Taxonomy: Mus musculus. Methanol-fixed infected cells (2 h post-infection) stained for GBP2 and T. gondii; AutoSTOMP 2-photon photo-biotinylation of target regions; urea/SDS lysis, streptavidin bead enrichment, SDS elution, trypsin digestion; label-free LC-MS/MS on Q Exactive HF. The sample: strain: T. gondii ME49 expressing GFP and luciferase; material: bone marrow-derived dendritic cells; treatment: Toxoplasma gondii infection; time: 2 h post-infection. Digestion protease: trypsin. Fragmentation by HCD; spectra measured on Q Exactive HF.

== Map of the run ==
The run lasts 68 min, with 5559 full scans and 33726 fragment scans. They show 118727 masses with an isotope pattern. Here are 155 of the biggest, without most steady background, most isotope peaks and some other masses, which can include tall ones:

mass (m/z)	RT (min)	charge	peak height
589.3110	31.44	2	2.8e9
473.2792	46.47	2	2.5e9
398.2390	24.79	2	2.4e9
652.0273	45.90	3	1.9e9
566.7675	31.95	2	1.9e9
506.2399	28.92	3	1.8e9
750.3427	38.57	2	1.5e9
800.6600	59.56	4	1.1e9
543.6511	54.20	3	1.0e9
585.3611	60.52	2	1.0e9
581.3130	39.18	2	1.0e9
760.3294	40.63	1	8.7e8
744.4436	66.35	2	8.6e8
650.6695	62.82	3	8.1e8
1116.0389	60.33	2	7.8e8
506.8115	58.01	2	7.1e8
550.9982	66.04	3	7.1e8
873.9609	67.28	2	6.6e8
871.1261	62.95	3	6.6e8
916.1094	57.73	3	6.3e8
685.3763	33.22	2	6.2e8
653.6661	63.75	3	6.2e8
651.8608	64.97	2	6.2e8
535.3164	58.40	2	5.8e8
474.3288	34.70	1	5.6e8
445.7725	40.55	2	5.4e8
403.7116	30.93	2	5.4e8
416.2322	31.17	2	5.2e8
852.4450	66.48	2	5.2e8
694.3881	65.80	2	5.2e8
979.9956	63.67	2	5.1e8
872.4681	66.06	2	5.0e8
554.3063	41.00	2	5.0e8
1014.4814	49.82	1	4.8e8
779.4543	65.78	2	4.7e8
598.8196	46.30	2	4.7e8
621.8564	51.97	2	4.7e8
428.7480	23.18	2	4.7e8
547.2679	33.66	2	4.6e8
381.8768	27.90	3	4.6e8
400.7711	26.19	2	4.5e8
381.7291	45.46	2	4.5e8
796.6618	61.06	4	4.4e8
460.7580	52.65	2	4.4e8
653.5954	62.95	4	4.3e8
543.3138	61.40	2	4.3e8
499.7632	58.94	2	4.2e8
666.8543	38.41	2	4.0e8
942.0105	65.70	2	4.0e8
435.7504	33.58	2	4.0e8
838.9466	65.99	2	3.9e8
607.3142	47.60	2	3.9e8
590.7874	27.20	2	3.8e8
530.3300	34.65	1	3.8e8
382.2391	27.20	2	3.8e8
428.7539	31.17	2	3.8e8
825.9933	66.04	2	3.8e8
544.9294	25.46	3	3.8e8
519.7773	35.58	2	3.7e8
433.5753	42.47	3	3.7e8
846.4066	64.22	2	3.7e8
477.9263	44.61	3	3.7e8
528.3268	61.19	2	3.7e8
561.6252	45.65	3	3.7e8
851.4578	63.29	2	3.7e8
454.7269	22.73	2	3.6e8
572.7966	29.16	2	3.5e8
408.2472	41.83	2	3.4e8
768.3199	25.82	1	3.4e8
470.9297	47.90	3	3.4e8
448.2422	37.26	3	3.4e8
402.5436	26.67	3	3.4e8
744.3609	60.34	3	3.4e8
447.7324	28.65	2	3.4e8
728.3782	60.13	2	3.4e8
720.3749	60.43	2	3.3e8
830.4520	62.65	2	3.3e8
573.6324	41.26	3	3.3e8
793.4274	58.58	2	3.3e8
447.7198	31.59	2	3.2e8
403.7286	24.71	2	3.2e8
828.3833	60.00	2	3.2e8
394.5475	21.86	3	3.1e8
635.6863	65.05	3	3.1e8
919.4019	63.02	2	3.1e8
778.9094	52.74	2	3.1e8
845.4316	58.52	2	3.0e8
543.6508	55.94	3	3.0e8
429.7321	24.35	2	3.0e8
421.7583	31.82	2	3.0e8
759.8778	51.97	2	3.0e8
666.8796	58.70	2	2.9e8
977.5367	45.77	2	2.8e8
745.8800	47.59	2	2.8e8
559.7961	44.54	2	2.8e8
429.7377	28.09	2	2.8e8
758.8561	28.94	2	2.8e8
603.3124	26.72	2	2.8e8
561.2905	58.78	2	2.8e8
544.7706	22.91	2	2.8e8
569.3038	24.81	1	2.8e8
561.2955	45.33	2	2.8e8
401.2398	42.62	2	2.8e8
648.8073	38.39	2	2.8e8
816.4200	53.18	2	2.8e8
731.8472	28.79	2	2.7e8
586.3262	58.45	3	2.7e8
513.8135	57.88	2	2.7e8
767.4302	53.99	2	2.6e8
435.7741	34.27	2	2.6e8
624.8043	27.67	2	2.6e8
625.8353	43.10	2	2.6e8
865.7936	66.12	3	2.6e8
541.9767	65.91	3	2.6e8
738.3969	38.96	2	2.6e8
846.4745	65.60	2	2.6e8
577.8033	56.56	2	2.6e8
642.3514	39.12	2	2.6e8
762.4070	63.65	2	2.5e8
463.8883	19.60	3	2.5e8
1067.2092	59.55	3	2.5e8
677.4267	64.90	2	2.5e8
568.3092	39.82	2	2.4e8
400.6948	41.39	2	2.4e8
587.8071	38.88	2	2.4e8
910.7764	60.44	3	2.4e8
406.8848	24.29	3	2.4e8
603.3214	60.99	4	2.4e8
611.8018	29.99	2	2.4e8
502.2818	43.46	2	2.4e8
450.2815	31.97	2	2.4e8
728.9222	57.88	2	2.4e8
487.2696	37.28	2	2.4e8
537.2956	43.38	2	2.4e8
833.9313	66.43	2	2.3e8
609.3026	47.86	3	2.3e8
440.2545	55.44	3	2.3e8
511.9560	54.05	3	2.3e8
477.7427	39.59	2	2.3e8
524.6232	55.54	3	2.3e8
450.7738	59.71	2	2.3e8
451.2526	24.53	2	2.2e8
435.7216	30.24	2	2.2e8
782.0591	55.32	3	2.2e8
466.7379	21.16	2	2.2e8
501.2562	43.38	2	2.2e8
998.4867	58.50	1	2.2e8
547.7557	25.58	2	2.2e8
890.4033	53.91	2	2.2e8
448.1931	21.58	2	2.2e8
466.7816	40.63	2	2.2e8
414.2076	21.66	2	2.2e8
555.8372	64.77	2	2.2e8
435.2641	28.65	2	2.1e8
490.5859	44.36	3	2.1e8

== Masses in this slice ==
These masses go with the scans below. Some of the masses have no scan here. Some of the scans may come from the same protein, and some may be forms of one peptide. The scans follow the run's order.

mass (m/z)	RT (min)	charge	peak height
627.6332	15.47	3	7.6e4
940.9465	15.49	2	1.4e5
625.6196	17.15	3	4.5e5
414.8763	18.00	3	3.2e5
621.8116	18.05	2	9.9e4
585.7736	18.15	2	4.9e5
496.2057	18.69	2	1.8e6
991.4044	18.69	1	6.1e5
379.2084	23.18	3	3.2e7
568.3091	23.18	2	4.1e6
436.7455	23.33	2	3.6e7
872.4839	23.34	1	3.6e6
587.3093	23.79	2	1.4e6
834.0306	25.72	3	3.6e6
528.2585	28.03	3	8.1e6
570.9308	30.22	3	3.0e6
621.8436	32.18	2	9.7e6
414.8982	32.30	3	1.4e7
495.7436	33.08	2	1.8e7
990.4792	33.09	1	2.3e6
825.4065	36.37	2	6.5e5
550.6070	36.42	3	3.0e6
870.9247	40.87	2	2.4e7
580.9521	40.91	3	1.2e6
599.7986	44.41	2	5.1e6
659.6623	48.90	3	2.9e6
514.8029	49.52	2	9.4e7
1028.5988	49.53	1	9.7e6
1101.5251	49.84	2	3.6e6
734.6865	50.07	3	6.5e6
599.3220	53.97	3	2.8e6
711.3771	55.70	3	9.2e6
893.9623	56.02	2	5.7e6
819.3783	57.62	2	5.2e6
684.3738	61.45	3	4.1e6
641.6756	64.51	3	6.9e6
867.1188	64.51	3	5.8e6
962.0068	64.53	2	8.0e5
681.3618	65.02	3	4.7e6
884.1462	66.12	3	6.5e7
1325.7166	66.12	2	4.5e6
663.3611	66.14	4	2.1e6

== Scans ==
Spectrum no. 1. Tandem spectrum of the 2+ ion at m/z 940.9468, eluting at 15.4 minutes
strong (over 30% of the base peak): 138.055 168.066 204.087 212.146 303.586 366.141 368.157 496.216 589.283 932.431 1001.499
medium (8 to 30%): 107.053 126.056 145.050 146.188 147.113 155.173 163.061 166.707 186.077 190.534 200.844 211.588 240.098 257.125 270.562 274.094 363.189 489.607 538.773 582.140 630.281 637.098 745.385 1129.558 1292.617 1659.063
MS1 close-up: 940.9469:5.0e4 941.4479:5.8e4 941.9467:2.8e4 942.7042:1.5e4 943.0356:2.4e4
Ions assigned:
147.113  y1 +K
363.189  y3 +SE
589.283  y5 +PE
745.385  y6 +R
1001.499  y8 +QQ
1129.558  y9 +Q
240.098  b2 +(pyro)-QQ
368.157  b3 +Q
496.216  b4 +Q
1292.617  b10
932.431  prec-17^2
Proposed sequence: (pyro)-QQQQQQQQQRPESEK
ID confidence: confident, 99%
Protein: ATP-dependent RNA helicase DHX29 (Dhx29, Q6PGC1)

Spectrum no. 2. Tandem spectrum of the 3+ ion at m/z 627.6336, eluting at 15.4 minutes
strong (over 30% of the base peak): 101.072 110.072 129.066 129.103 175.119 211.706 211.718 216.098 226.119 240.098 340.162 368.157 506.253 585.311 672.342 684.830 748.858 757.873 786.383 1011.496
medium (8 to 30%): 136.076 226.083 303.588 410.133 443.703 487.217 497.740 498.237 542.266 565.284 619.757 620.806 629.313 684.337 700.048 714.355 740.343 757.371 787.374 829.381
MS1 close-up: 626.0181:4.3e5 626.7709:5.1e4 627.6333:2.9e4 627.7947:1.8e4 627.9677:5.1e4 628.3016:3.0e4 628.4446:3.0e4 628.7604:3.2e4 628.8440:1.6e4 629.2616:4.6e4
Ions assigned:
565.284  y9^2
629.313  y10^2 +Q
757.371  y12^2 +QQ
240.098  b2 +(pyro)-QQ
368.157  b3 +Q
129.103  y1-18
620.806  y10-17^2
684.337  y11-18^2
684.830  y11-17^2
748.858  y12-17^2
340.162  a3
101.072  immonium Q
757.873  y12^2+i
Proposed sequence: (pyro)-QQQQQQQQQRPESEK
ID confidence: probable, 90%
Protein: ATP-dependent RNA helicase DHX29 (Dhx29, Q6PGC1)

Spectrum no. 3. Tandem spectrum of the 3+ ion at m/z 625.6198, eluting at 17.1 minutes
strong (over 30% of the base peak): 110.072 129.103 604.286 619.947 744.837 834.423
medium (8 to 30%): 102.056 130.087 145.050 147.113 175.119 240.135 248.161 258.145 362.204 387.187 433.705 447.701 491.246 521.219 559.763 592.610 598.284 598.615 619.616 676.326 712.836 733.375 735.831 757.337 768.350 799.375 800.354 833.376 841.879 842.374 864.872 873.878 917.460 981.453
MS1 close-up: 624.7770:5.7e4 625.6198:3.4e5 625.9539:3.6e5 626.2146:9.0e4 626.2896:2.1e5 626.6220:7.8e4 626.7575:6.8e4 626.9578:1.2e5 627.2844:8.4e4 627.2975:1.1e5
Ions assigned:
147.113  y1 +K
248.161  y2 +T
362.204  y3 +N
491.246  y4 +E
733.375  y6 +EL
834.423  y7 +T
981.453  y8 +M(ox)
559.763  y9^2 +H
744.837  y13^2
873.878  y15^2 +EE
258.145  b2 +KE
387.187  b3 +E
757.337  b7
447.701  b8^2 +H
521.219  b9^2 +M(ox)
864.872  b15^2
129.103  y1-18
130.087  y1-17
917.460  y8-64
712.836  y13-64^2
735.831  y13-18^2
800.354  y14-18^2
841.879  y15-64^2
240.135  b2-18
604.286  prec-64^3
619.616  prec-18^3
619.947  prec-17^3
102.056  immonium E
110.072  immonium H
842.374  y15-64^2+i
Proposed sequence: KEEPSGEHM(ox)TELENTK
ID confidence: confident, 99%
Protein: Calcium uniporter regulatory subunit MCUb, mitochondrial (Mcub, Q810S1)

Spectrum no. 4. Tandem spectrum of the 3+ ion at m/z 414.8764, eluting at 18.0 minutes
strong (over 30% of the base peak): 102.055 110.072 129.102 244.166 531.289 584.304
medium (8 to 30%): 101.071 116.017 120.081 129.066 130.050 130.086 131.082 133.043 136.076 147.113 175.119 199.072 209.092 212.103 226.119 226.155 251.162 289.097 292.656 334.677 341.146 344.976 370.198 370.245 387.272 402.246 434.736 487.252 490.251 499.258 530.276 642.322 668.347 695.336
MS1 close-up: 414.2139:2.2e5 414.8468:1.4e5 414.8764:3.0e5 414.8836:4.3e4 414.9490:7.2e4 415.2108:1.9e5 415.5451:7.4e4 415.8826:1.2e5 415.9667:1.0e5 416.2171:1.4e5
Ions assigned:
147.113  y1 +K
244.166  y2 +P
487.252  y4 +NE
584.304  y5 +P
292.656  y5^2
370.245  b4
530.276  b5 +C(cam)
129.102  y1-18
130.086  y1-17
226.155  y2-18
695.336  y6-18
289.097  int. GAC(cam)
341.146  int. EPN
102.055  immonium E
133.043  immonium C(cam)
Proposed sequence: KIGAC(cam)EPNEPK
ID confidence: confident, 99%
Protein: ATP-dependent RNA helicase DHX29 (Dhx29, Q6PGC1)

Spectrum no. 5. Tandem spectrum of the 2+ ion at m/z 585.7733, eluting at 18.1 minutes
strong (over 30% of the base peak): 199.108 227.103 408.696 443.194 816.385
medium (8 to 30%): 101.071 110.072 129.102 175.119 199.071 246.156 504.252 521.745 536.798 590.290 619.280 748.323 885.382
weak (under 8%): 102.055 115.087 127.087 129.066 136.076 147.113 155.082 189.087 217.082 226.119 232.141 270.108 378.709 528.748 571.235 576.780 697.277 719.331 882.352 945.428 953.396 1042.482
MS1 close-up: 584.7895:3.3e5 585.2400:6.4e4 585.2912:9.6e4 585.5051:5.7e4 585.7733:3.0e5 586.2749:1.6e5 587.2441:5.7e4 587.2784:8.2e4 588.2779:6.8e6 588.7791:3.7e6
Ions assigned:
175.119  y1 +R
246.156  y2 +A
590.290  y5 +TQD
719.331  y6 +E
816.385  y7 +P
408.696  y7^2
945.428  y8 +E
1042.482  y9 +P
521.745  y9^2
129.066  b2 +GA
226.119  b3 +P
101.071  a2
199.108  int. PE-28
227.103  int. PE
571.235  int. PETQD
102.055  immonium E
Proposed sequence: GAPEPETQDAR
ID confidence: confident, 99%
Protein: NAD-dependent protein deacylase sirtuin-5, mitochondrial (Sirt5, Q8K2C6)

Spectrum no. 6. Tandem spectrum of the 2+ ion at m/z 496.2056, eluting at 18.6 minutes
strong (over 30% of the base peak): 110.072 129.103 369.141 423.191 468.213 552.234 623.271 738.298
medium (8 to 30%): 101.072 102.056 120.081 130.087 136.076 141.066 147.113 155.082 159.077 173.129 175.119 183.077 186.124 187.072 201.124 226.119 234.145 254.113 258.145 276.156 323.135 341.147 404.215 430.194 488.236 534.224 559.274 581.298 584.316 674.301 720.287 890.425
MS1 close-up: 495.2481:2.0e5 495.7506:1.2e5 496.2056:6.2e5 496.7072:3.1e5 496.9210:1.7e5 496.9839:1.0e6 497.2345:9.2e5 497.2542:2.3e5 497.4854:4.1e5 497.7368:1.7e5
Ions assigned:
147.113  y1 +K
276.156  y2 +E
423.191  y3 +M(ox)
552.234  y4 +E
623.271  y5 +A
738.298  y6 +D
183.077  b2 +(pyro)-QA
254.113  b3 +A
369.141  b4 +D
129.103  y1-18
130.087  y1-17
258.145  y2-18
488.236  y4-64
534.224  y4-18
559.274  y5-64
674.301  y6-64
720.287  y6-18
155.082  a2
226.119  a3
341.147  a4
159.077  int. AD-28
187.072  int. AD
101.072  immonium Q
102.056  immonium E
Proposed sequence: (pyro)-QAADAEM(ox)EK
ID confidence: confident, 99%
Protein: Plectin (Plec, Q9QXS1)

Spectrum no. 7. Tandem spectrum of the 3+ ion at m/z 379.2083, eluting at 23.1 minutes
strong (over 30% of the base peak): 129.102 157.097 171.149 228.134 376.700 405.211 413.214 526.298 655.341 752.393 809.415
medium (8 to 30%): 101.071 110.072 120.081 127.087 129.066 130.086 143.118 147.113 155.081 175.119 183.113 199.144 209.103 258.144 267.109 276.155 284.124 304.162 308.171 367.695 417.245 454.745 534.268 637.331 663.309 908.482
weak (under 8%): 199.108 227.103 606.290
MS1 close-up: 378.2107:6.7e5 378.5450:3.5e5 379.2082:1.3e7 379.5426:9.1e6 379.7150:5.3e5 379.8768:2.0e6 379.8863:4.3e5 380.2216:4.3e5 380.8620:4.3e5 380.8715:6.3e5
Ions assigned:
147.113  y1 +K
276.155  y2 +E
413.214  y3 +H
526.298  y4 +L
655.341  y5 +E
752.393  y6 +P
376.700  y6^2
809.415  y7 +G
405.211  y7^2
908.482  y8 +V
454.745  y8^2
129.066  b2 +AG
228.134  b3 +V
129.102  y1-18
130.086  y1-17
258.144  y2-18
637.331  y5-18
367.695  y6-18^2
101.071  a2
127.087  int. GP-28
155.081  int. GP
157.097  int. GV
171.149  int. VV-28
199.108  int. PE-28
199.144  int. VV
227.103  int. PE
267.109  int. HE
284.124  int. GPE
606.290  int. PELHE
110.072  immonium H
Proposed sequence: AGVVGPELHEK
ID confidence: confident, 99%
Protein: Plectin (Plec, Q9QXS1)

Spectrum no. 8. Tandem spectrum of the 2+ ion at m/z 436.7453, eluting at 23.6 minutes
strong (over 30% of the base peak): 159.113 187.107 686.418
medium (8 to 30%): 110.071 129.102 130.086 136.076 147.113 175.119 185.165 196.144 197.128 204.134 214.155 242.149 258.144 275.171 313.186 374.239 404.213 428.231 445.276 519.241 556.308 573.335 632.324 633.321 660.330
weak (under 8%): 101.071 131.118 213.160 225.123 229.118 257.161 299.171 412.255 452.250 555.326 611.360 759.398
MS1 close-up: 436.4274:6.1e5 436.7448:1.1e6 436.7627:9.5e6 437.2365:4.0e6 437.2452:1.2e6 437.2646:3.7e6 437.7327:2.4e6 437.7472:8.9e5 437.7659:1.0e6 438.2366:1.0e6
Ions assigned:
175.119  y1 +R
660.330  y5
759.398  y6 +V
213.160  b2 +IV
185.165  a2
428.231  prec-17^2
Proposed sequence: IVEEINR
ID confidence: probable, 90%
Protein: Fermitin family homolog 3 (Fermt3, Q8K1B8) (or a close relative)
Likely also present: SVLQAVQK, charge 2, m/z 436.76; its peaks: y1 147.113, b2 187.107, y2 275.171, y3 374.239, y4 445.276, y5 573.335, y6 686.418

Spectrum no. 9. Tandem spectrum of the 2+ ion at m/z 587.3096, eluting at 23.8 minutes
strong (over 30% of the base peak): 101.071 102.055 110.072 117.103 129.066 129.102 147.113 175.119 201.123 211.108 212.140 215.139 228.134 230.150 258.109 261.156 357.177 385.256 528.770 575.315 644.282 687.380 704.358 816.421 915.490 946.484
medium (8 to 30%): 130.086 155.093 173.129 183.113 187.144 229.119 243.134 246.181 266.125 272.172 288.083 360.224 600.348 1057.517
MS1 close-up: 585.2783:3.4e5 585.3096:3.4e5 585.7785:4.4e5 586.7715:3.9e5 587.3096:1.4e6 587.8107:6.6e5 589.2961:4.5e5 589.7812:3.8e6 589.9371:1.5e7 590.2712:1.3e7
Ions assigned:
147.113  y1 +K
261.156  y2 +N
360.224  y3 +V
575.315  y5 +SQ
704.358  y6 +E
946.484  y8 +EL
228.134  b2 +VQ
357.177  b3 +E
129.102  y1-18
130.086  y1-17
1057.517  y9-17
528.770  y9-18^2
211.108  b2-17
101.071  immonium Q
102.055  immonium E
Proposed sequence: VQELESQVNK
ID confidence: confident, 99%
Protein: Fibroleukin (Fgl2, P12804)

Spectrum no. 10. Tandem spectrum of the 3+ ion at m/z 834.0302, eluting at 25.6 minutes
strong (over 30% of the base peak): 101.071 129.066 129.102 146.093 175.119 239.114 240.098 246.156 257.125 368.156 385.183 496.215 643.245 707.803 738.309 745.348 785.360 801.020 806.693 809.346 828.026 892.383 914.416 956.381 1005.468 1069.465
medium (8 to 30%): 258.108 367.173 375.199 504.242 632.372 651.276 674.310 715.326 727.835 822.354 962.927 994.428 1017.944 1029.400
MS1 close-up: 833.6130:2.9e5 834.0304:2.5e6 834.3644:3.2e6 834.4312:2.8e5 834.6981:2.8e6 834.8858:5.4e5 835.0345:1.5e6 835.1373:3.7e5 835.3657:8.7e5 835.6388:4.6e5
Ions assigned:
175.119  y1 +R
246.156  y2 +A
375.199  y3 +E
504.242  y4 +E
651.276  y5 +M(ox)
738.309  y6 +S
809.346  y7 +A
994.428  y16^2
257.125  b2 +QQ
385.183  b3 +Q
674.310  y6-64
745.348  y7-64
239.114  b2-18
240.098  b2-17
367.173  b3-18
368.156  b3-17
496.215  b4-17
101.071  a1
828.026  prec-18^3
258.108  int. EQ
Proposed sequence: QQQQMEQEKQELM(diox)ASM(ox)EEAR
ID confidence: possible, 45%
Other candidates: QQQQM(ox)EQEKQELMASM(diox)EEAR (unlikely, 25%); QQQQM(ox)EQEKQELM(diox)ASMEEAR (unlikely, 20%)
Protein: Plectin (Plec, Q9QXS1)

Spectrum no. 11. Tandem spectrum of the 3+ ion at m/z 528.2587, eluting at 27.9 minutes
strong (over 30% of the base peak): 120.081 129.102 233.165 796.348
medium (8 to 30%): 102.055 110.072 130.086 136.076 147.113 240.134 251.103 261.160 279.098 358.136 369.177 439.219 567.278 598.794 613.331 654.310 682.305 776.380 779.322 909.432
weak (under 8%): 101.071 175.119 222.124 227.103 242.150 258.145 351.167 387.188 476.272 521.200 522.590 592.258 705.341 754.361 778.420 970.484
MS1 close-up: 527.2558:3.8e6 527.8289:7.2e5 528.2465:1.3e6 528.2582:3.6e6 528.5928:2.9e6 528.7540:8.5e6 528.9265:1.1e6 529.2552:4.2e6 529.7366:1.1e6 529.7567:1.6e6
Ions assigned:
147.113  y1 +K
476.272  y4 +DLT
613.331  y5 +H
970.484  y8 +EEV
598.794  y10^2 +PE
258.145  b2 +EK
387.188  b3 +E
129.102  y1-18
130.086  y1-17
654.310  y11-18^2
240.134  b2-18
369.177  b3-18
102.055  a1
110.072  immonium H
Proposed sequence: EKEPEEEVHDLTK
ID confidence: confident, 99%
Protein: Fermitin family homolog 3 (Fermt3, Q8K1B8)
Likely also present: FINDQYEK, charge 2, m/z 528.75; its peaks: b2 261.160, y3 439.219, y4 567.278, y5 682.305, y6 796.348, y7 909.432

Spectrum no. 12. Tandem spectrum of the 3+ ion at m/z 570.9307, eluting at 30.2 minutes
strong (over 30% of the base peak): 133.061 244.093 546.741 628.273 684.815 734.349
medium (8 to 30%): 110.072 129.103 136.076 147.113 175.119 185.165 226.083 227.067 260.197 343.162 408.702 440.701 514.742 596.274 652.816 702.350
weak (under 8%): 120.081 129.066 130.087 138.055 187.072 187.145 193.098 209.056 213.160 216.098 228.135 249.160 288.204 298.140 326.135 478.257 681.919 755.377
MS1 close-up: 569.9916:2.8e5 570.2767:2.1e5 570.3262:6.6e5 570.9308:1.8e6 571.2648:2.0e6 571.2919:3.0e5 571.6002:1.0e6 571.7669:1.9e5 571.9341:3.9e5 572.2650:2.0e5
Ions assigned:
175.119  y1 +R
478.257  y3 +M(ox)R
440.701  y7^2
546.741  y9^2 +PD
628.273  y10^2 +Y
684.815  y11^2 +I
734.349  y12^2 +V
244.093  b2 +DQ
343.162  b3 +V
408.702  y7-64^2
514.742  y9-64^2
596.274  y10-64^2
652.816  y11-64^2
702.350  y12-64^2
226.083  b2-18
227.067  b2-17
326.135  b3-17
216.098  a2
185.165  int. VI-28
213.160  int. VI
228.135  int. QV
136.076  immonium Y
Proposed sequence: DQVIYPDSAEDM(ox)RR
ID confidence: confident, 99%
Protein: ATP-binding cassette sub-family D member 1 (Abcd1, P48410)

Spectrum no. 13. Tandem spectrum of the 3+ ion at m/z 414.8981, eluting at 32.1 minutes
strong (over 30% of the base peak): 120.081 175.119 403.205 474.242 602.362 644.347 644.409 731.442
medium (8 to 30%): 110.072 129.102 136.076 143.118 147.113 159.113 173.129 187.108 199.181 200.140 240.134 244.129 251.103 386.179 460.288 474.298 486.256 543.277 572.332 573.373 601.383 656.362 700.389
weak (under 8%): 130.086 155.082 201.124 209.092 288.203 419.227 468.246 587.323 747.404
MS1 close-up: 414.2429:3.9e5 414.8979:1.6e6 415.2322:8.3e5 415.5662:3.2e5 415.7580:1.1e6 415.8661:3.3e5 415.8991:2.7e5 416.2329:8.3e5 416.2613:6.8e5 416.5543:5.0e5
Ions assigned:
175.119  y1 +R
403.205  y3 +NN
474.242  y4 +A
587.323  y5 +I
644.347  y6 +G
244.129  b2 +KD
486.256  b4 +EI
656.362  b6 +LG
386.179  y3-17
468.246  b4-18
Proposed sequence: KDEILGIANNR
ID confidence: confident, 99%
Protein: Fermitin family homolog 3 (Fermt3, Q8K1B8)
Likely also present: VSALSVVR, charge 2, m/z 415.76; its peaks: b2 187.108, y4 460.288, y5 573.373, y6 644.409, y7 731.442

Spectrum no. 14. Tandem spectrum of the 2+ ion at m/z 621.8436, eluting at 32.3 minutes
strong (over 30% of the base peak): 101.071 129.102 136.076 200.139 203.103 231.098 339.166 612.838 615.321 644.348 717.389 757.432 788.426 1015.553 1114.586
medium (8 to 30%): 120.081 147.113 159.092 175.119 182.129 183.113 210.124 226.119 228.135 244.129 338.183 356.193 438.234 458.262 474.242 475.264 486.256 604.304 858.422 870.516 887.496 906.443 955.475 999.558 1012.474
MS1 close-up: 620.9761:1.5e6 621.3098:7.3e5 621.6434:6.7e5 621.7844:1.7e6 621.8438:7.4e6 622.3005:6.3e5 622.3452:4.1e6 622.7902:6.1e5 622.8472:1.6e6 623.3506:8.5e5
The same neutral mass as scan 13, in a different charge state and at about the same time. Recurring here: that scan's b2, b4, y1, y4 and y6.
Ions assigned:
175.119  y1 +R
474.242  y4 +ANN
644.348  y6 +GI
757.432  y7 +L
870.516  y8 +I
999.558  y9 +E
1114.586  y10 +D
244.129  b2 +KD
486.256  b4 +EI
226.119  b2-18
458.262  a4
612.838  prec-18^2
Proposed sequence: KDEILGIANNR
ID confidence: confident, 99%
Protein: Fermitin family homolog 3 (Fermt3, Q8K1B8)
Likely also present: QVQVALETAQR, charge 2, m/z 621.84; its peaks: b2 228.135, b3 356.193, y4 475.264, y5 604.304, y6 717.389, y7 788.426, y8 887.496, y9 1015.553

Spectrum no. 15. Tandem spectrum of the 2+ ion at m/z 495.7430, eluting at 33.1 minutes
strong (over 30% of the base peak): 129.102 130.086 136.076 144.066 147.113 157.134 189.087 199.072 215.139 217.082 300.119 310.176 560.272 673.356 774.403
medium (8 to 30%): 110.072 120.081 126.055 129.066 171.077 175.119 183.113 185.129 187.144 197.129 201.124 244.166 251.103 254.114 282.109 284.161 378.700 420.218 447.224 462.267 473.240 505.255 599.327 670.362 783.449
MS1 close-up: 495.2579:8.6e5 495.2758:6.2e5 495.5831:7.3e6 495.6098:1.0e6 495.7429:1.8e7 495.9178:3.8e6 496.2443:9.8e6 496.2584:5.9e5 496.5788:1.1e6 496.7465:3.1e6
Ions assigned:
147.113  y1 +K
310.176  y2 +Y
473.240  y3 +Y
560.272  y4 +S
673.356  y5 +L
774.403  y6 +T
217.082  b2 +DT
129.102  y1-18
130.086  y1-17
378.700  y6-18^2
199.072  b2-18
300.119  b3-18
189.087  a2
183.113  int. LS-18
187.144  int. TL-28
197.129  int. TL-18
201.124  int. LS
215.139  int. TL
251.103  int. SY
136.076  immonium Y
Proposed sequence: DTTLSYYK
ID confidence: confident, 99%
Protein: Fermitin family homolog 3 (Fermt3, Q8K1B8)

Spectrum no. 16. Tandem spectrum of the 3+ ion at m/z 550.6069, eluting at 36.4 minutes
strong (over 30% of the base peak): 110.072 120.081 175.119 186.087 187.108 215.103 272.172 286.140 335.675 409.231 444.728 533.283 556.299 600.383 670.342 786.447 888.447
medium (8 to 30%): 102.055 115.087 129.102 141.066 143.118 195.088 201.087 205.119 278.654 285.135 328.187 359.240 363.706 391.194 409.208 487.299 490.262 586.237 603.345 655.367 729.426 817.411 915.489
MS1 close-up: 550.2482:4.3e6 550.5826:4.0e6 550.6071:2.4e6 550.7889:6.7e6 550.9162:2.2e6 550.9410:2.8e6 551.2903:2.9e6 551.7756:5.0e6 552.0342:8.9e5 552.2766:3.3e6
Ions assigned:
175.119  y1 +R
391.194  y3 +SE
490.262  y4 +V
603.345  y5 +L
115.087  a2
102.055  immonium E
Proposed sequence: AALEM(ox)KEEELVSER
ID confidence: probable, 90%
Protein: ATP-binding cassette sub-family D member 1 (Abcd1, P48410)
Likely also present: GGAEGELQALR, charge 2, m/z 550.79; its peaks: b3 186.087, y3 359.240, y4 487.299, y5 600.383, y6 729.426, y7 786.447, y8 915.489

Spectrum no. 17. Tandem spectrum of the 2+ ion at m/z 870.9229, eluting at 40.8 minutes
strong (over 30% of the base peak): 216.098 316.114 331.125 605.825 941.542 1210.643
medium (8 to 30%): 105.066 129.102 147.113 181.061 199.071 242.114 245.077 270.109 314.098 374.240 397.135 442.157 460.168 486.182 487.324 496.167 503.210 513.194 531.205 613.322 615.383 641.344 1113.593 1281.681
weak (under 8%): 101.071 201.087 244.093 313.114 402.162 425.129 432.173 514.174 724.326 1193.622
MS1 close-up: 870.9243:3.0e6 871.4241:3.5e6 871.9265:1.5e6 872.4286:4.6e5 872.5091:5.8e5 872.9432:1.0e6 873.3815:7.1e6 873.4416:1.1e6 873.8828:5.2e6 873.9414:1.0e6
Ions assigned:
147.113  y1 +K
374.240  y3 +NL
487.324  y4 +L
615.383  y5 +Q
941.542  y8 +PTQ
1113.593  y10 +GD
1210.643  y11 +P
605.825  y11^2
1281.681  y12 +A
641.344  y12^2
216.098  b2 +SQ
331.125  b3 +D
460.168  b4 +E
531.205  b5 +A
129.102  y1-18
1193.622  y11-17
199.071  b2-17
313.114  b3-18
314.098  b3-17
442.157  b4-18
513.194  b5-18
514.174  b5-17
432.173  a4
503.210  a5
201.087  int. EA
244.093  int. QD
245.077  int. DE
270.109  int. PGD
316.114  int. DEA
101.071  immonium Q
Proposed sequence: SQDEAPGDPTQQLNLK
ID confidence: confident, 99%
Protein: Fermitin family homolog 3 (Fermt3, Q8K1B8)

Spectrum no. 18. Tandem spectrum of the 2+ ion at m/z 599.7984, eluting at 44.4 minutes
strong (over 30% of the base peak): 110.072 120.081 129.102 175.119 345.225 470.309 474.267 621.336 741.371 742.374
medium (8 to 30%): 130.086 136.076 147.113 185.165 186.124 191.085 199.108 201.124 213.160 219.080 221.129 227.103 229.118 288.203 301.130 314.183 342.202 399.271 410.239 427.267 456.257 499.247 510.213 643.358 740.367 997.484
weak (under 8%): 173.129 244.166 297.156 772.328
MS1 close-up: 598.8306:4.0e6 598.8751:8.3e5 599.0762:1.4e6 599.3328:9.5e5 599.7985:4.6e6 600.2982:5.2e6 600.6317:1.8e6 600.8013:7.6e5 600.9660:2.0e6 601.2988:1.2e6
Ions assigned:
175.119  y1 +R
288.203  y2 +L
345.225  y3 +G
474.267  y4 +E
621.336  y5 +F
772.328  y6 +C(triox)
186.124  b2 +KG
314.183  b3 +Q
427.267  b4 +L
456.257  y4-18
297.156  b3-17
410.239  b4-17
399.271  a4
120.081  immonium F
Proposed sequence: KGQLC(triox)FEGLR
ID confidence: probable, 90%
Protein: Plectin (Plec, Q9QXS1)

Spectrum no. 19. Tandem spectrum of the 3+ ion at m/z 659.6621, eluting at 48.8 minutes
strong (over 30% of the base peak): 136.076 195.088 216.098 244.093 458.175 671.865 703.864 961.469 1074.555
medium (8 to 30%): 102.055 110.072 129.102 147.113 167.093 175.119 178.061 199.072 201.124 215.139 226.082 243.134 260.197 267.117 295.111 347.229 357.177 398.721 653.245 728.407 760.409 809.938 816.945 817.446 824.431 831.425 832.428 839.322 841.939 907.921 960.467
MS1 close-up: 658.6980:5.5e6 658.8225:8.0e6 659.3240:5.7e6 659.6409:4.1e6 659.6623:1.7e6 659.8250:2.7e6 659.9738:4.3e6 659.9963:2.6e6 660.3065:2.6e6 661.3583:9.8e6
Ions assigned:
175.119  y1 +R
703.864  y12^2
760.409  y13^2 +I
841.939  y14^2 +Y
295.111  b2 +M(ox)F
458.175  b3 +Y
671.865  y12-64^2
728.407  y13-64^2
809.938  y14-64^2
267.117  a2
136.076  immonium Y
Proposed sequence: M(ox)FYIPQRPYM(ox)SVGSLR
ID confidence: probable, 90%
Protein: ATP-binding cassette sub-family D member 1 (Abcd1, P48410)

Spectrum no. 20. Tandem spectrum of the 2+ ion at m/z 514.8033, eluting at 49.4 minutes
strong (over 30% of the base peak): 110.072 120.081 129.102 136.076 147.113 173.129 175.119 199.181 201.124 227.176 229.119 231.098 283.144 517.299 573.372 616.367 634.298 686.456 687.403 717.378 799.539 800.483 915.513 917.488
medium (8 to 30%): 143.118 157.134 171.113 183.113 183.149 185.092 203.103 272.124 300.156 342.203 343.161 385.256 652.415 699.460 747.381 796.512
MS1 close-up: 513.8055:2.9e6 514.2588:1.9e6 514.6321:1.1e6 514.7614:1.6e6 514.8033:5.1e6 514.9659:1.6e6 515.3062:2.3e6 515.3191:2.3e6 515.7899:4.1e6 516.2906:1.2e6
Ions assigned:
147.113  y1 +K
517.299  y5
616.367  y6 +V
687.403  y7 +A
800.483  y8 +L
915.513  y9 +D
229.119  b2 +ID
342.203  b3 +L
129.102  y1-18
201.124  a2
272.124  int. VGD
300.156  int. DLA
343.161  int. AVGD
Proposed sequence: IDLAVGDVVK
ID confidence: confident, 99%
Protein: Fermitin family homolog 3 (Fermt3, Q8K1B8)

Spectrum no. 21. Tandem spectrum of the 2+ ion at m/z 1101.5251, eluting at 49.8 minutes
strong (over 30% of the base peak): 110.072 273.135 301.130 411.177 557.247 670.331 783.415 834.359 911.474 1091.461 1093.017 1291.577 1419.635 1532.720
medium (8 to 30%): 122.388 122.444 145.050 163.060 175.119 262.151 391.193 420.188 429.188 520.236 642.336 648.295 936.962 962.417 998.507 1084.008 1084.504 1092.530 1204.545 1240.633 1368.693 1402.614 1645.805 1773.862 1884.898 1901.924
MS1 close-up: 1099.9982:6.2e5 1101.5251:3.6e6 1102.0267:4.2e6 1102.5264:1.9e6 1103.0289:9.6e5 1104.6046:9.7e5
Ions assigned:
175.119  y1 +R
262.151  y2 +S
391.193  y3 +E
520.236  y4 +E
648.295  y5 +Q
834.359  y7 +GE
962.417  y8 +Q
1091.461  y9 +E
1204.545  y10 +L
1291.577  y11 +S
1419.635  y12 +Q
1532.720  y13 +L
1645.805  y14 +L
1773.862  y15 +Q
1901.924  y16 +Q
301.130  b2 +HY
429.188  b3 +Q
557.247  b4 +Q
670.331  b5 +L
783.415  b6 +L
911.474  b7 +Q
998.507  b8 +S
1240.633  b10 +LE
1368.693  b11 +Q
1402.614  y12-17
1884.898  y16-17
411.177  b3-18
273.135  a2
642.336  a5
1092.530  prec-18^2
1093.017  prec-17^2
420.188  int. YQQ
110.072  immonium H
Proposed sequence: HYQQLLQSLEQGEQEESR
ID confidence: confident, 99%
Protein: Plectin (Plec, Q9QXS1)

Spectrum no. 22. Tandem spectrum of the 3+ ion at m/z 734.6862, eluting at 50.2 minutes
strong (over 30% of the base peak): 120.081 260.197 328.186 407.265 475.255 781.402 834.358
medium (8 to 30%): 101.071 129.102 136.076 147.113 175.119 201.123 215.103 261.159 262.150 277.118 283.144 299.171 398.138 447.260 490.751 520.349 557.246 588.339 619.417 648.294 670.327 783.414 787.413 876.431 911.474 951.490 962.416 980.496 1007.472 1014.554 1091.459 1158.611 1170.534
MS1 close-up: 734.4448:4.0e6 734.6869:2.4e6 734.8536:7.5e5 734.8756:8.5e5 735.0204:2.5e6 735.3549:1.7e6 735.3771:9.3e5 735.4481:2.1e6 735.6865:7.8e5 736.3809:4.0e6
Same neutral mass as scan 21, in a different charge state and at about the same time. Shared peaks include that scan's b6, b7, y1, y2, y5, y7, y8 and y9.
Ions assigned:
175.119  y1 +R
262.150  y2 +S
648.294  y5 +QEE
834.358  y7 +GE
962.416  y8 +Q
1091.459  y9 +E
557.246  b4
670.327  b5 +L
783.414  b6 +L
911.474  b7 +Q
980.496  b8-18
490.751  b8-18^2
101.071  immonium Q
136.076  immonium Y
Proposed sequence: HYQQLLQSLEQGEQEESR
ID confidence: confident, 99%
Protein: Plectin (Plec, Q9QXS1)

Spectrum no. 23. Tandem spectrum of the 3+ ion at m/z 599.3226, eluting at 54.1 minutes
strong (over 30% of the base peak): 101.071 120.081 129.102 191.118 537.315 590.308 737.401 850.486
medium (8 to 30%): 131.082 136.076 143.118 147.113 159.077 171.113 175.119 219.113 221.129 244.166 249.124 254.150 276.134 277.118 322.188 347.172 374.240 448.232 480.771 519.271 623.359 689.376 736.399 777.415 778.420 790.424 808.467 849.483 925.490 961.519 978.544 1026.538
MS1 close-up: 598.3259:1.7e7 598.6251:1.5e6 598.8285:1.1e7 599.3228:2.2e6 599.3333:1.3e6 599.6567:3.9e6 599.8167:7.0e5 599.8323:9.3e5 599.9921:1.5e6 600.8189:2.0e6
Ions assigned:
175.119  y1 +R
448.232  y3 +IC(cam)
519.271  y4 +A
590.308  y5 +A
689.376  y6 +V
790.424  y7 +T
159.077  b2 +AS
737.401  y13-17^2
131.082  a2
101.071  immonium Q
120.081  immonium F
Proposed sequence: ASFSKPLFQTVAAIC(cam)R
ID confidence: probable, 90%
Protein: Fermitin family homolog 3 (Fermt3, Q8K1B8)

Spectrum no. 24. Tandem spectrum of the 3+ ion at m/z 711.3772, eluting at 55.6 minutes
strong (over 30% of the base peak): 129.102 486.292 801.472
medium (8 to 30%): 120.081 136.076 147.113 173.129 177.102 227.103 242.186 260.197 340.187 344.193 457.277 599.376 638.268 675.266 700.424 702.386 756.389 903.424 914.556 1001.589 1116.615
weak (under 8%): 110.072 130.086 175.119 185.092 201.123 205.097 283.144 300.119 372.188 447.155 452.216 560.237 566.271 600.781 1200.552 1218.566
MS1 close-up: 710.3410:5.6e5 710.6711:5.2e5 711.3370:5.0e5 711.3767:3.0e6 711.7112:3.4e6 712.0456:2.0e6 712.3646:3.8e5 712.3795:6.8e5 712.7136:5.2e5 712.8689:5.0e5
Ions assigned:
147.113  y1 +K
260.197  y2 +L
486.292  y4 +PE
599.376  y5 +I
700.424  y6 +T
801.472  y7 +T
914.556  y8 +L
1001.589  y9 +S
1116.615  y10 +D
242.186  b2 +LK
457.277  b5 +GSA
756.389  b8 +PSD
903.424  b9 +M(ox)
452.216  b9^2
566.271  b11^2 +LD
1218.566  b12 +S
129.102  y1-18
130.086  y1-17
1200.552  b12-18
600.781  b12-18^2
173.129  int. SL-28
185.092  int. PS
201.123  int. SL
227.103  int. PE
300.119  int. PSD
340.187  int. IPE
344.193  int. KGSA
447.155  int. PSDM(ox)
560.237  int. PSDM(ox)L
675.266  int. PSDM(ox)LD
Proposed sequence: LKGSAPSDM(ox)LDSLTTIPELK
ID confidence: confident, 99%
Protein: Fermitin family homolog 3 (Fermt3, Q8K1B8)

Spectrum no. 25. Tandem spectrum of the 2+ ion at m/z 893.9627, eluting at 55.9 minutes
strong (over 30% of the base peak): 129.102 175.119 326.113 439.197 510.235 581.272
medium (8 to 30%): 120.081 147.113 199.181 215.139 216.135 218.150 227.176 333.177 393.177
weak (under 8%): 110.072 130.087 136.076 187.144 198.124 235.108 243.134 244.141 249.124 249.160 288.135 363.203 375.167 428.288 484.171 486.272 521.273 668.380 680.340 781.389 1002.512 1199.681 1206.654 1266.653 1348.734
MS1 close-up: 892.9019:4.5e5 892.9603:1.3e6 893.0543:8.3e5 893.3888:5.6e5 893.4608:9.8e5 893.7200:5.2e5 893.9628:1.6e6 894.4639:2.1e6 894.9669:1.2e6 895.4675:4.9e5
Compared with scan 23, the neutral mass is about 9.04 Da lighter. Recurring here: that scan's y1. Moved by the same mass: scan 23's y3 to 439.197, y4 to 510.235, y5 to 581.272, y6 to 680.340, y7 to 781.389.
Ions assigned:
175.119  y1 +R
326.113  y2 +C(triox)
439.197  y3 +I
510.235  y4 +A
581.272  y5 +A
680.340  y6 +V
781.389  y7 +T
1266.653  y11
393.177  b4
521.273  b5 +K
1206.654  b11
1348.734  b13 +AA
288.135  b3-18
375.167  b4-18
198.124  int. SK-18
216.135  int. SK
235.108  int. SF
363.203  int. FSK
486.272  int. PLFQ
120.081  immonium F
Proposed sequence: ASFSKPLFQTVAAIC(triox)R
ID confidence: probable, 90%
Protein: Fermitin family homolog 3 (Fermt3, Q8K1B8)

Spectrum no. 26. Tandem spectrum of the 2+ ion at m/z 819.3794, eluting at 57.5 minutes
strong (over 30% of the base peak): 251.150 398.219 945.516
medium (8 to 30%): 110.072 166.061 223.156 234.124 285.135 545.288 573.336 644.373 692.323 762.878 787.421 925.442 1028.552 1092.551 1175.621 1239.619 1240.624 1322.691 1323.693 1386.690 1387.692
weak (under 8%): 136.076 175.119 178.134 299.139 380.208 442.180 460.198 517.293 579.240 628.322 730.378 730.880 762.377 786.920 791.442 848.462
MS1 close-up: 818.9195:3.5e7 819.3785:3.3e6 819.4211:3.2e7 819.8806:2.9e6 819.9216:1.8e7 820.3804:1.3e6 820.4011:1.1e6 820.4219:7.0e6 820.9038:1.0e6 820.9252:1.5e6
Ions assigned:
925.442  y8
299.139  a2
136.076  immonium Y
Proposed sequence: YYGESLPFGQDSFK
ID confidence: possible, 60%
Other candidates: none of these (possible, 40%)
Protein: Lysosomal Pro-X carboxypeptidase (Prcp, Q7TMR0), if the peptide is right

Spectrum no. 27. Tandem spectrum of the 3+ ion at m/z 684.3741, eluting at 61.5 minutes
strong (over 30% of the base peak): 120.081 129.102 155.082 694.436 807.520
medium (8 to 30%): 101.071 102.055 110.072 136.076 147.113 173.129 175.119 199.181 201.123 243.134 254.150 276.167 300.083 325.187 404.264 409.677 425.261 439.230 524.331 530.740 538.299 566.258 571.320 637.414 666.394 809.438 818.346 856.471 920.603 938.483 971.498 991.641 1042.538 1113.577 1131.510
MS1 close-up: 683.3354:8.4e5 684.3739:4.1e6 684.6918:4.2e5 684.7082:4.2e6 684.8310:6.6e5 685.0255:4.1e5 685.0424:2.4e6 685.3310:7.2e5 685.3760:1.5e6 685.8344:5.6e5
Ions assigned:
175.119  y1 +R
425.261  y3 +HL
524.331  y4 +V
637.414  y5 +I
694.436  y6 +G
807.520  y7 +L
404.264  y7^2
920.603  y8 +I
991.641  y9 +A
818.346  b7
409.677  b7^2
530.740  b9^2 +LE
1131.510  b10 +A
566.258  b10^2
243.134  int. LE
101.071  immonium Q
102.055  immonium E
110.072  immonium H
Proposed sequence: KGC(cam)SEQQLEAILGIVHLR
ID confidence: confident, 99%
Protein: ATP-binding cassette sub-family D member 1 (Abcd1, P48410)

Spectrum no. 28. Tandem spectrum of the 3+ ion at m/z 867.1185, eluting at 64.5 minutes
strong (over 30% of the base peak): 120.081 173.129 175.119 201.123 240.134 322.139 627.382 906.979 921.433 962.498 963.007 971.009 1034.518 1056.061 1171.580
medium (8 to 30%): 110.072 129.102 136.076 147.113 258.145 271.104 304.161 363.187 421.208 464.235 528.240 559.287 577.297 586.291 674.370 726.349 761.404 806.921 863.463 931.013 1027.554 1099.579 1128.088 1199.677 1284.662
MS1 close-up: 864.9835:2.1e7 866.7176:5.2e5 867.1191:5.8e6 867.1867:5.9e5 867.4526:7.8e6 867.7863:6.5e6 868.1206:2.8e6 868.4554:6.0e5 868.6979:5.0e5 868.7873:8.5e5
Ions assigned:
147.113  y1 +K
363.187  y3 +SE
464.235  y4 +T
674.370  y6 +PL
761.404  y7 +S
921.433  y8 +C(cam)
1034.518  y9 +L
1171.580  y10 +H
586.291  y10^2
1284.662  y11 +L
806.921  y14^2 +TNI
863.463  y15^2 +L
906.979  y16^2 +S
971.009  y17^2 +Q
1027.554  y18^2 +L
1056.061  y19^2 +G
1099.579  y20^2 +S
1128.088  y21^2 +G
201.123  b2 +LS
258.145  b3 +G
129.102  y1-18
962.498  y17-17^2
240.134  b3-18
528.240  b7-18
173.129  a2
110.072  immonium H
963.007  y17-17^2+i
Proposed sequence: LSGSGSGLQSLTNILHLC(cam)SPLTSEK
ID confidence: confident, 99%
Protein: Lysosomal Pro-X carboxypeptidase (Prcp, Q7TMR0)

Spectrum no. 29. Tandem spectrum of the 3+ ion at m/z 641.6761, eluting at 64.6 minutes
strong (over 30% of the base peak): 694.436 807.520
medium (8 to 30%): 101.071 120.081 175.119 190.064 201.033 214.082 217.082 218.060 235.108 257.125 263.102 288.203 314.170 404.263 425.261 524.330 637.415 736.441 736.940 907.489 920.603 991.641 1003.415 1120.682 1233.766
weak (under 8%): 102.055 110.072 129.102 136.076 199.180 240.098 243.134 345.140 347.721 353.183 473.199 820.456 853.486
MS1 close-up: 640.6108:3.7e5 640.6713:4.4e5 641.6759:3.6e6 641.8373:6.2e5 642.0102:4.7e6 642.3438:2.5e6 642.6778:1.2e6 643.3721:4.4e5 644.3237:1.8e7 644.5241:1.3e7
Relative to scan 27, the neutral mass is about 128.09 Da lighter. Shared peaks include that scan's y3, y4, y5, y6, y7, y7^2, y8 and y9. Shifted by that mass: scan 27's b10 to 1003.415 (b9 here).
Ions assigned:
175.119  y1 +R
288.203  y2 +L
425.261  y3 +H
524.330  y4 +V
637.415  y5 +I
694.436  y6 +G
347.721  y6^2
807.520  y7 +L
404.263  y7^2
920.603  y8 +I
991.641  y9 +A
1120.682  y10 +E
1233.766  y11 +L
853.486  y15^2
218.060  b2 +GC(cam)
1003.415  b9
736.441  y13-18^2
736.940  y13-17^2
190.064  a2
217.082  int. SE
243.134  int. LE
257.125  int. QQ
314.170  int. LEA
345.140  int. SEQ
473.199  int. SEQQ
101.071  immonium Q
102.055  immonium E
110.072  immonium H
Proposed sequence: GC(cam)SEQQLEAILGIVHLR
ID confidence: confident, 99%
Protein: ATP-binding cassette sub-family D member 1 (Abcd1, P48410)

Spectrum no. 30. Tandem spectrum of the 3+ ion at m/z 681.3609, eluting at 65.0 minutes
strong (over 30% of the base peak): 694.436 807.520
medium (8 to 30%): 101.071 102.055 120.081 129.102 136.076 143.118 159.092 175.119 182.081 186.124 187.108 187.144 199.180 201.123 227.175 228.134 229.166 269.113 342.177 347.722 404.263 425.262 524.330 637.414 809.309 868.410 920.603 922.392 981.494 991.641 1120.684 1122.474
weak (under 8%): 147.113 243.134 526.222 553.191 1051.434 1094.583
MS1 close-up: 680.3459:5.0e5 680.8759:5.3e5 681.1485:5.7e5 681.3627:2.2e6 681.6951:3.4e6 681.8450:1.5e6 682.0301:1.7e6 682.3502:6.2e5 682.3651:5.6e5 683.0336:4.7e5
Against scan 27, this peptide measures about 9.04 Da lighter. Shared peaks include scan 27's y3, y4, y5, y6, y7, y7^2, y8 and y9. Shifted by that mass, divided by the ion's charge: that scan's b7 to 809.309, b9^2 to 526.222, b10 to 1122.474.
Ions assigned:
175.119  y1 +R
425.262  y3 +HL
524.330  y4 +V
637.414  y5 +I
694.436  y6 +G
347.722  y6^2
807.520  y7 +L
404.263  y7^2
920.603  y8 +I
991.641  y9 +A
1120.684  y10 +E
186.124  b2 +KG
553.191  b5 +C(triox)SE
809.309  b7 +QQ
922.392  b8 +L
1051.434  b9 +E
526.222  b9^2
1122.474  b10 +A
199.180  int. IL-28
227.175  int. IL
243.134  int. LE
101.071  immonium Q
102.055  immonium E
Proposed sequence: KGC(triox)SEQQLEAILGIVHLR
ID confidence: probable, 85%
Other candidates: none of these (unlikely, 15%)
Protein: ATP-binding cassette sub-family D member 1 (Abcd1, P48410)

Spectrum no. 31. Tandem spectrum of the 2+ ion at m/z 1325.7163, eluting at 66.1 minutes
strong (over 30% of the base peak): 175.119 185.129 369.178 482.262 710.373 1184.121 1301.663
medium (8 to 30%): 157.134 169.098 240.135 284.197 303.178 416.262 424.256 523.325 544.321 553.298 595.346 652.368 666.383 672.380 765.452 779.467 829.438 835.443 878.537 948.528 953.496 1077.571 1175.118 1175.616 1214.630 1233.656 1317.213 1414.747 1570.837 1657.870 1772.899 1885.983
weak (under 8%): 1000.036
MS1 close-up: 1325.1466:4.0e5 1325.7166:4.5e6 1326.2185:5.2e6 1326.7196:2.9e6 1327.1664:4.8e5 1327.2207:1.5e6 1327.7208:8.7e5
Ions assigned:
175.119  y1 +R
303.178  y2 +Q
416.262  y3 +L
544.321  y4 +Q
672.380  y5 +Q
835.443  y6 +Y
948.528  y7 +L
1077.571  y8 +E
1214.630  y9 +H
1301.663  y10 +S
1414.747  y11 +I
1570.837  y13 +GV
1657.870  y14 +S
829.438  y14^2
1772.899  y15 +D
1885.983  y16 +L
1000.036  y17^2 +L
1184.121  y21^2
1233.656  y22^2 +V
185.129  b2 +AL
284.197  b3 +V
523.325  b6 +PAA
652.368  b7 +E
765.452  b8 +L
878.537  b9 +L
1175.118  y21-18^2
1175.616  y21-17^2
157.134  a2
1317.213  prec-17^2
169.098  int. PA
240.135  int. PAA
369.178  int. PAAE
482.262  int. PAAEL
595.346  int. PAAELL
Proposed sequence: ALVPAAELLDSGVISHELYQQLQR
ID confidence: confident, 99%
Protein: Plectin (Plec, Q9QXS1)

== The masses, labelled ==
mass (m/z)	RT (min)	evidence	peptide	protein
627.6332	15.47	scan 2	(pyro)-QQQQQQQQQRPESEK	Dhx29
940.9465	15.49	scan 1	(pyro)-QQQQQQQQQRPESEK	Dhx29
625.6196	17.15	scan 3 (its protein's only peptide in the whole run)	KEEPSGEHM(ox)TELENTK	Mcub (rests on one peptide)
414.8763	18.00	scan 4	KIGAC(cam)EPNEPK	Dhx29
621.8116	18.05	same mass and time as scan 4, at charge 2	KIGAC(cam)EPNEPK	Dhx29
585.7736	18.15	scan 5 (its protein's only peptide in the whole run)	GAPEPETQDAR	Sirt5 (rests on one peptide)
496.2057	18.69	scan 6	(pyro)-QAADAEM(ox)EK	Plec
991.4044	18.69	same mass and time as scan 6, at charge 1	(pyro)-QAADAEM(ox)EK	Plec
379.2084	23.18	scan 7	AGVVGPELHEK	Plec
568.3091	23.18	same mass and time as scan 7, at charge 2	AGVVGPELHEK	Plec
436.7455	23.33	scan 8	IVEEINR	Fermt3 (or a close relative)
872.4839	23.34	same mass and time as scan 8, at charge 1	IVEEINR	Fermt3 (or a close relative)
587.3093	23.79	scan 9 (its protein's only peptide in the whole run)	VQELESQVNK	Fgl2 (rests on one peptide)
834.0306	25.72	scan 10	QQQQMEQEKQELM(diox)ASM(ox)EEAR (site uncertain)	Plec
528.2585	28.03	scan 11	EKEPEEEVHDLTK	Fermt3
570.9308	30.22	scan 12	DQVIYPDSAEDM(ox)RR	Abcd1
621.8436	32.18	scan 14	KDEILGIANNR	Fermt3
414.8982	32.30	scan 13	KDEILGIANNR	Fermt3
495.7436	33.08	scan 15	DTTLSYYK	Fermt3
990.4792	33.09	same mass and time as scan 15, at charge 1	DTTLSYYK	Fermt3
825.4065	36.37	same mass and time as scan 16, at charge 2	AALEM(ox)KEEELVSER	Abcd1
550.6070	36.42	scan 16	AALEM(ox)KEEELVSER	Abcd1
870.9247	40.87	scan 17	SQDEAPGDPTQQLNLK	Fermt3
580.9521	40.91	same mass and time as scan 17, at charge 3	SQDEAPGDPTQQLNLK	Fermt3
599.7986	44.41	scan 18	KGQLC(triox)FEGLR	Plec
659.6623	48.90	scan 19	M(ox)FYIPQRPYM(ox)SVGSLR	Abcd1
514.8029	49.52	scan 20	IDLAVGDVVK	Fermt3
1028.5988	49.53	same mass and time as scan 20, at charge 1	IDLAVGDVVK	Fermt3
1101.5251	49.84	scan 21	HYQQLLQSLEQGEQEESR	Plec
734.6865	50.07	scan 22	HYQQLLQSLEQGEQEESR	Plec
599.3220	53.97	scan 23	ASFSKPLFQTVAAIC(cam)R	Fermt3
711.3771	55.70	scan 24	LKGSAPSDM(ox)LDSLTTIPELK	Fermt3
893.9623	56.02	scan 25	ASFSKPLFQTVAAIC(triox)R	Fermt3
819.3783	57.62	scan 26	YYGESLPFGQDSFK (uncertain)	Prcp, if the peptide is right
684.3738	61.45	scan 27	KGC(cam)SEQQLEAILGIVHLR	Abcd1
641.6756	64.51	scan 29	GC(cam)SEQQLEAILGIVHLR	Abcd1
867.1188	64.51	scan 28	LSGSGSGLQSLTNILHLC(cam)SPLTSEK	Prcp
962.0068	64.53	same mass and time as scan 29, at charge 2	GC(cam)SEQQLEAILGIVHLR	Abcd1
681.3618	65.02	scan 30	KGC(triox)SEQQLEAILGIVHLR	Abcd1
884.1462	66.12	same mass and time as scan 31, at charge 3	ALVPAAELLDSGVISHELYQQLQR	Plec
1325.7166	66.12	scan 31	ALVPAAELLDSGVISHELYQQLQR	Plec
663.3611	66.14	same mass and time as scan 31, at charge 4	ALVPAAELLDSGVISHELYQQLQR	Plec

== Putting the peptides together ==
- Scans 1, 2 and 4: 2 peptides of ATP-dependent RNA helicase DHX29 (Dhx29, Q6PGC1). These scans cover residues 499-513 and 1054-1064 of its 1365 residues.
- Scans 6, 7, 10, 18, 21, 22 and 31: 6 peptides of Plectin (Plec, Q9QXS1). These scans cover residues 1109-1126, 2306-2314, 2682-2701, 3113-3146 and 3559-3569 of its 4691 residues.
- Scans 8, 11, 13, 14, 15, 17, 20, 23, 24 and 25: 8 peptides of Fermitin family homolog 3 (Fermt3, Q8K1B8). These scans cover residues 49-55, 114-129, 154-166, 334-353, 378-401, 565-575 and 579-588 of its 665 residues. 1 of the peptides could also come from a close relative.
- Scans 12, 16, 19, 27, 29 and 30: 5 peptides of ATP-binding cassette sub-family D member 1 (Abcd1, P48410). These scans cover residues 368-381 and 539-586 of its 736 residues.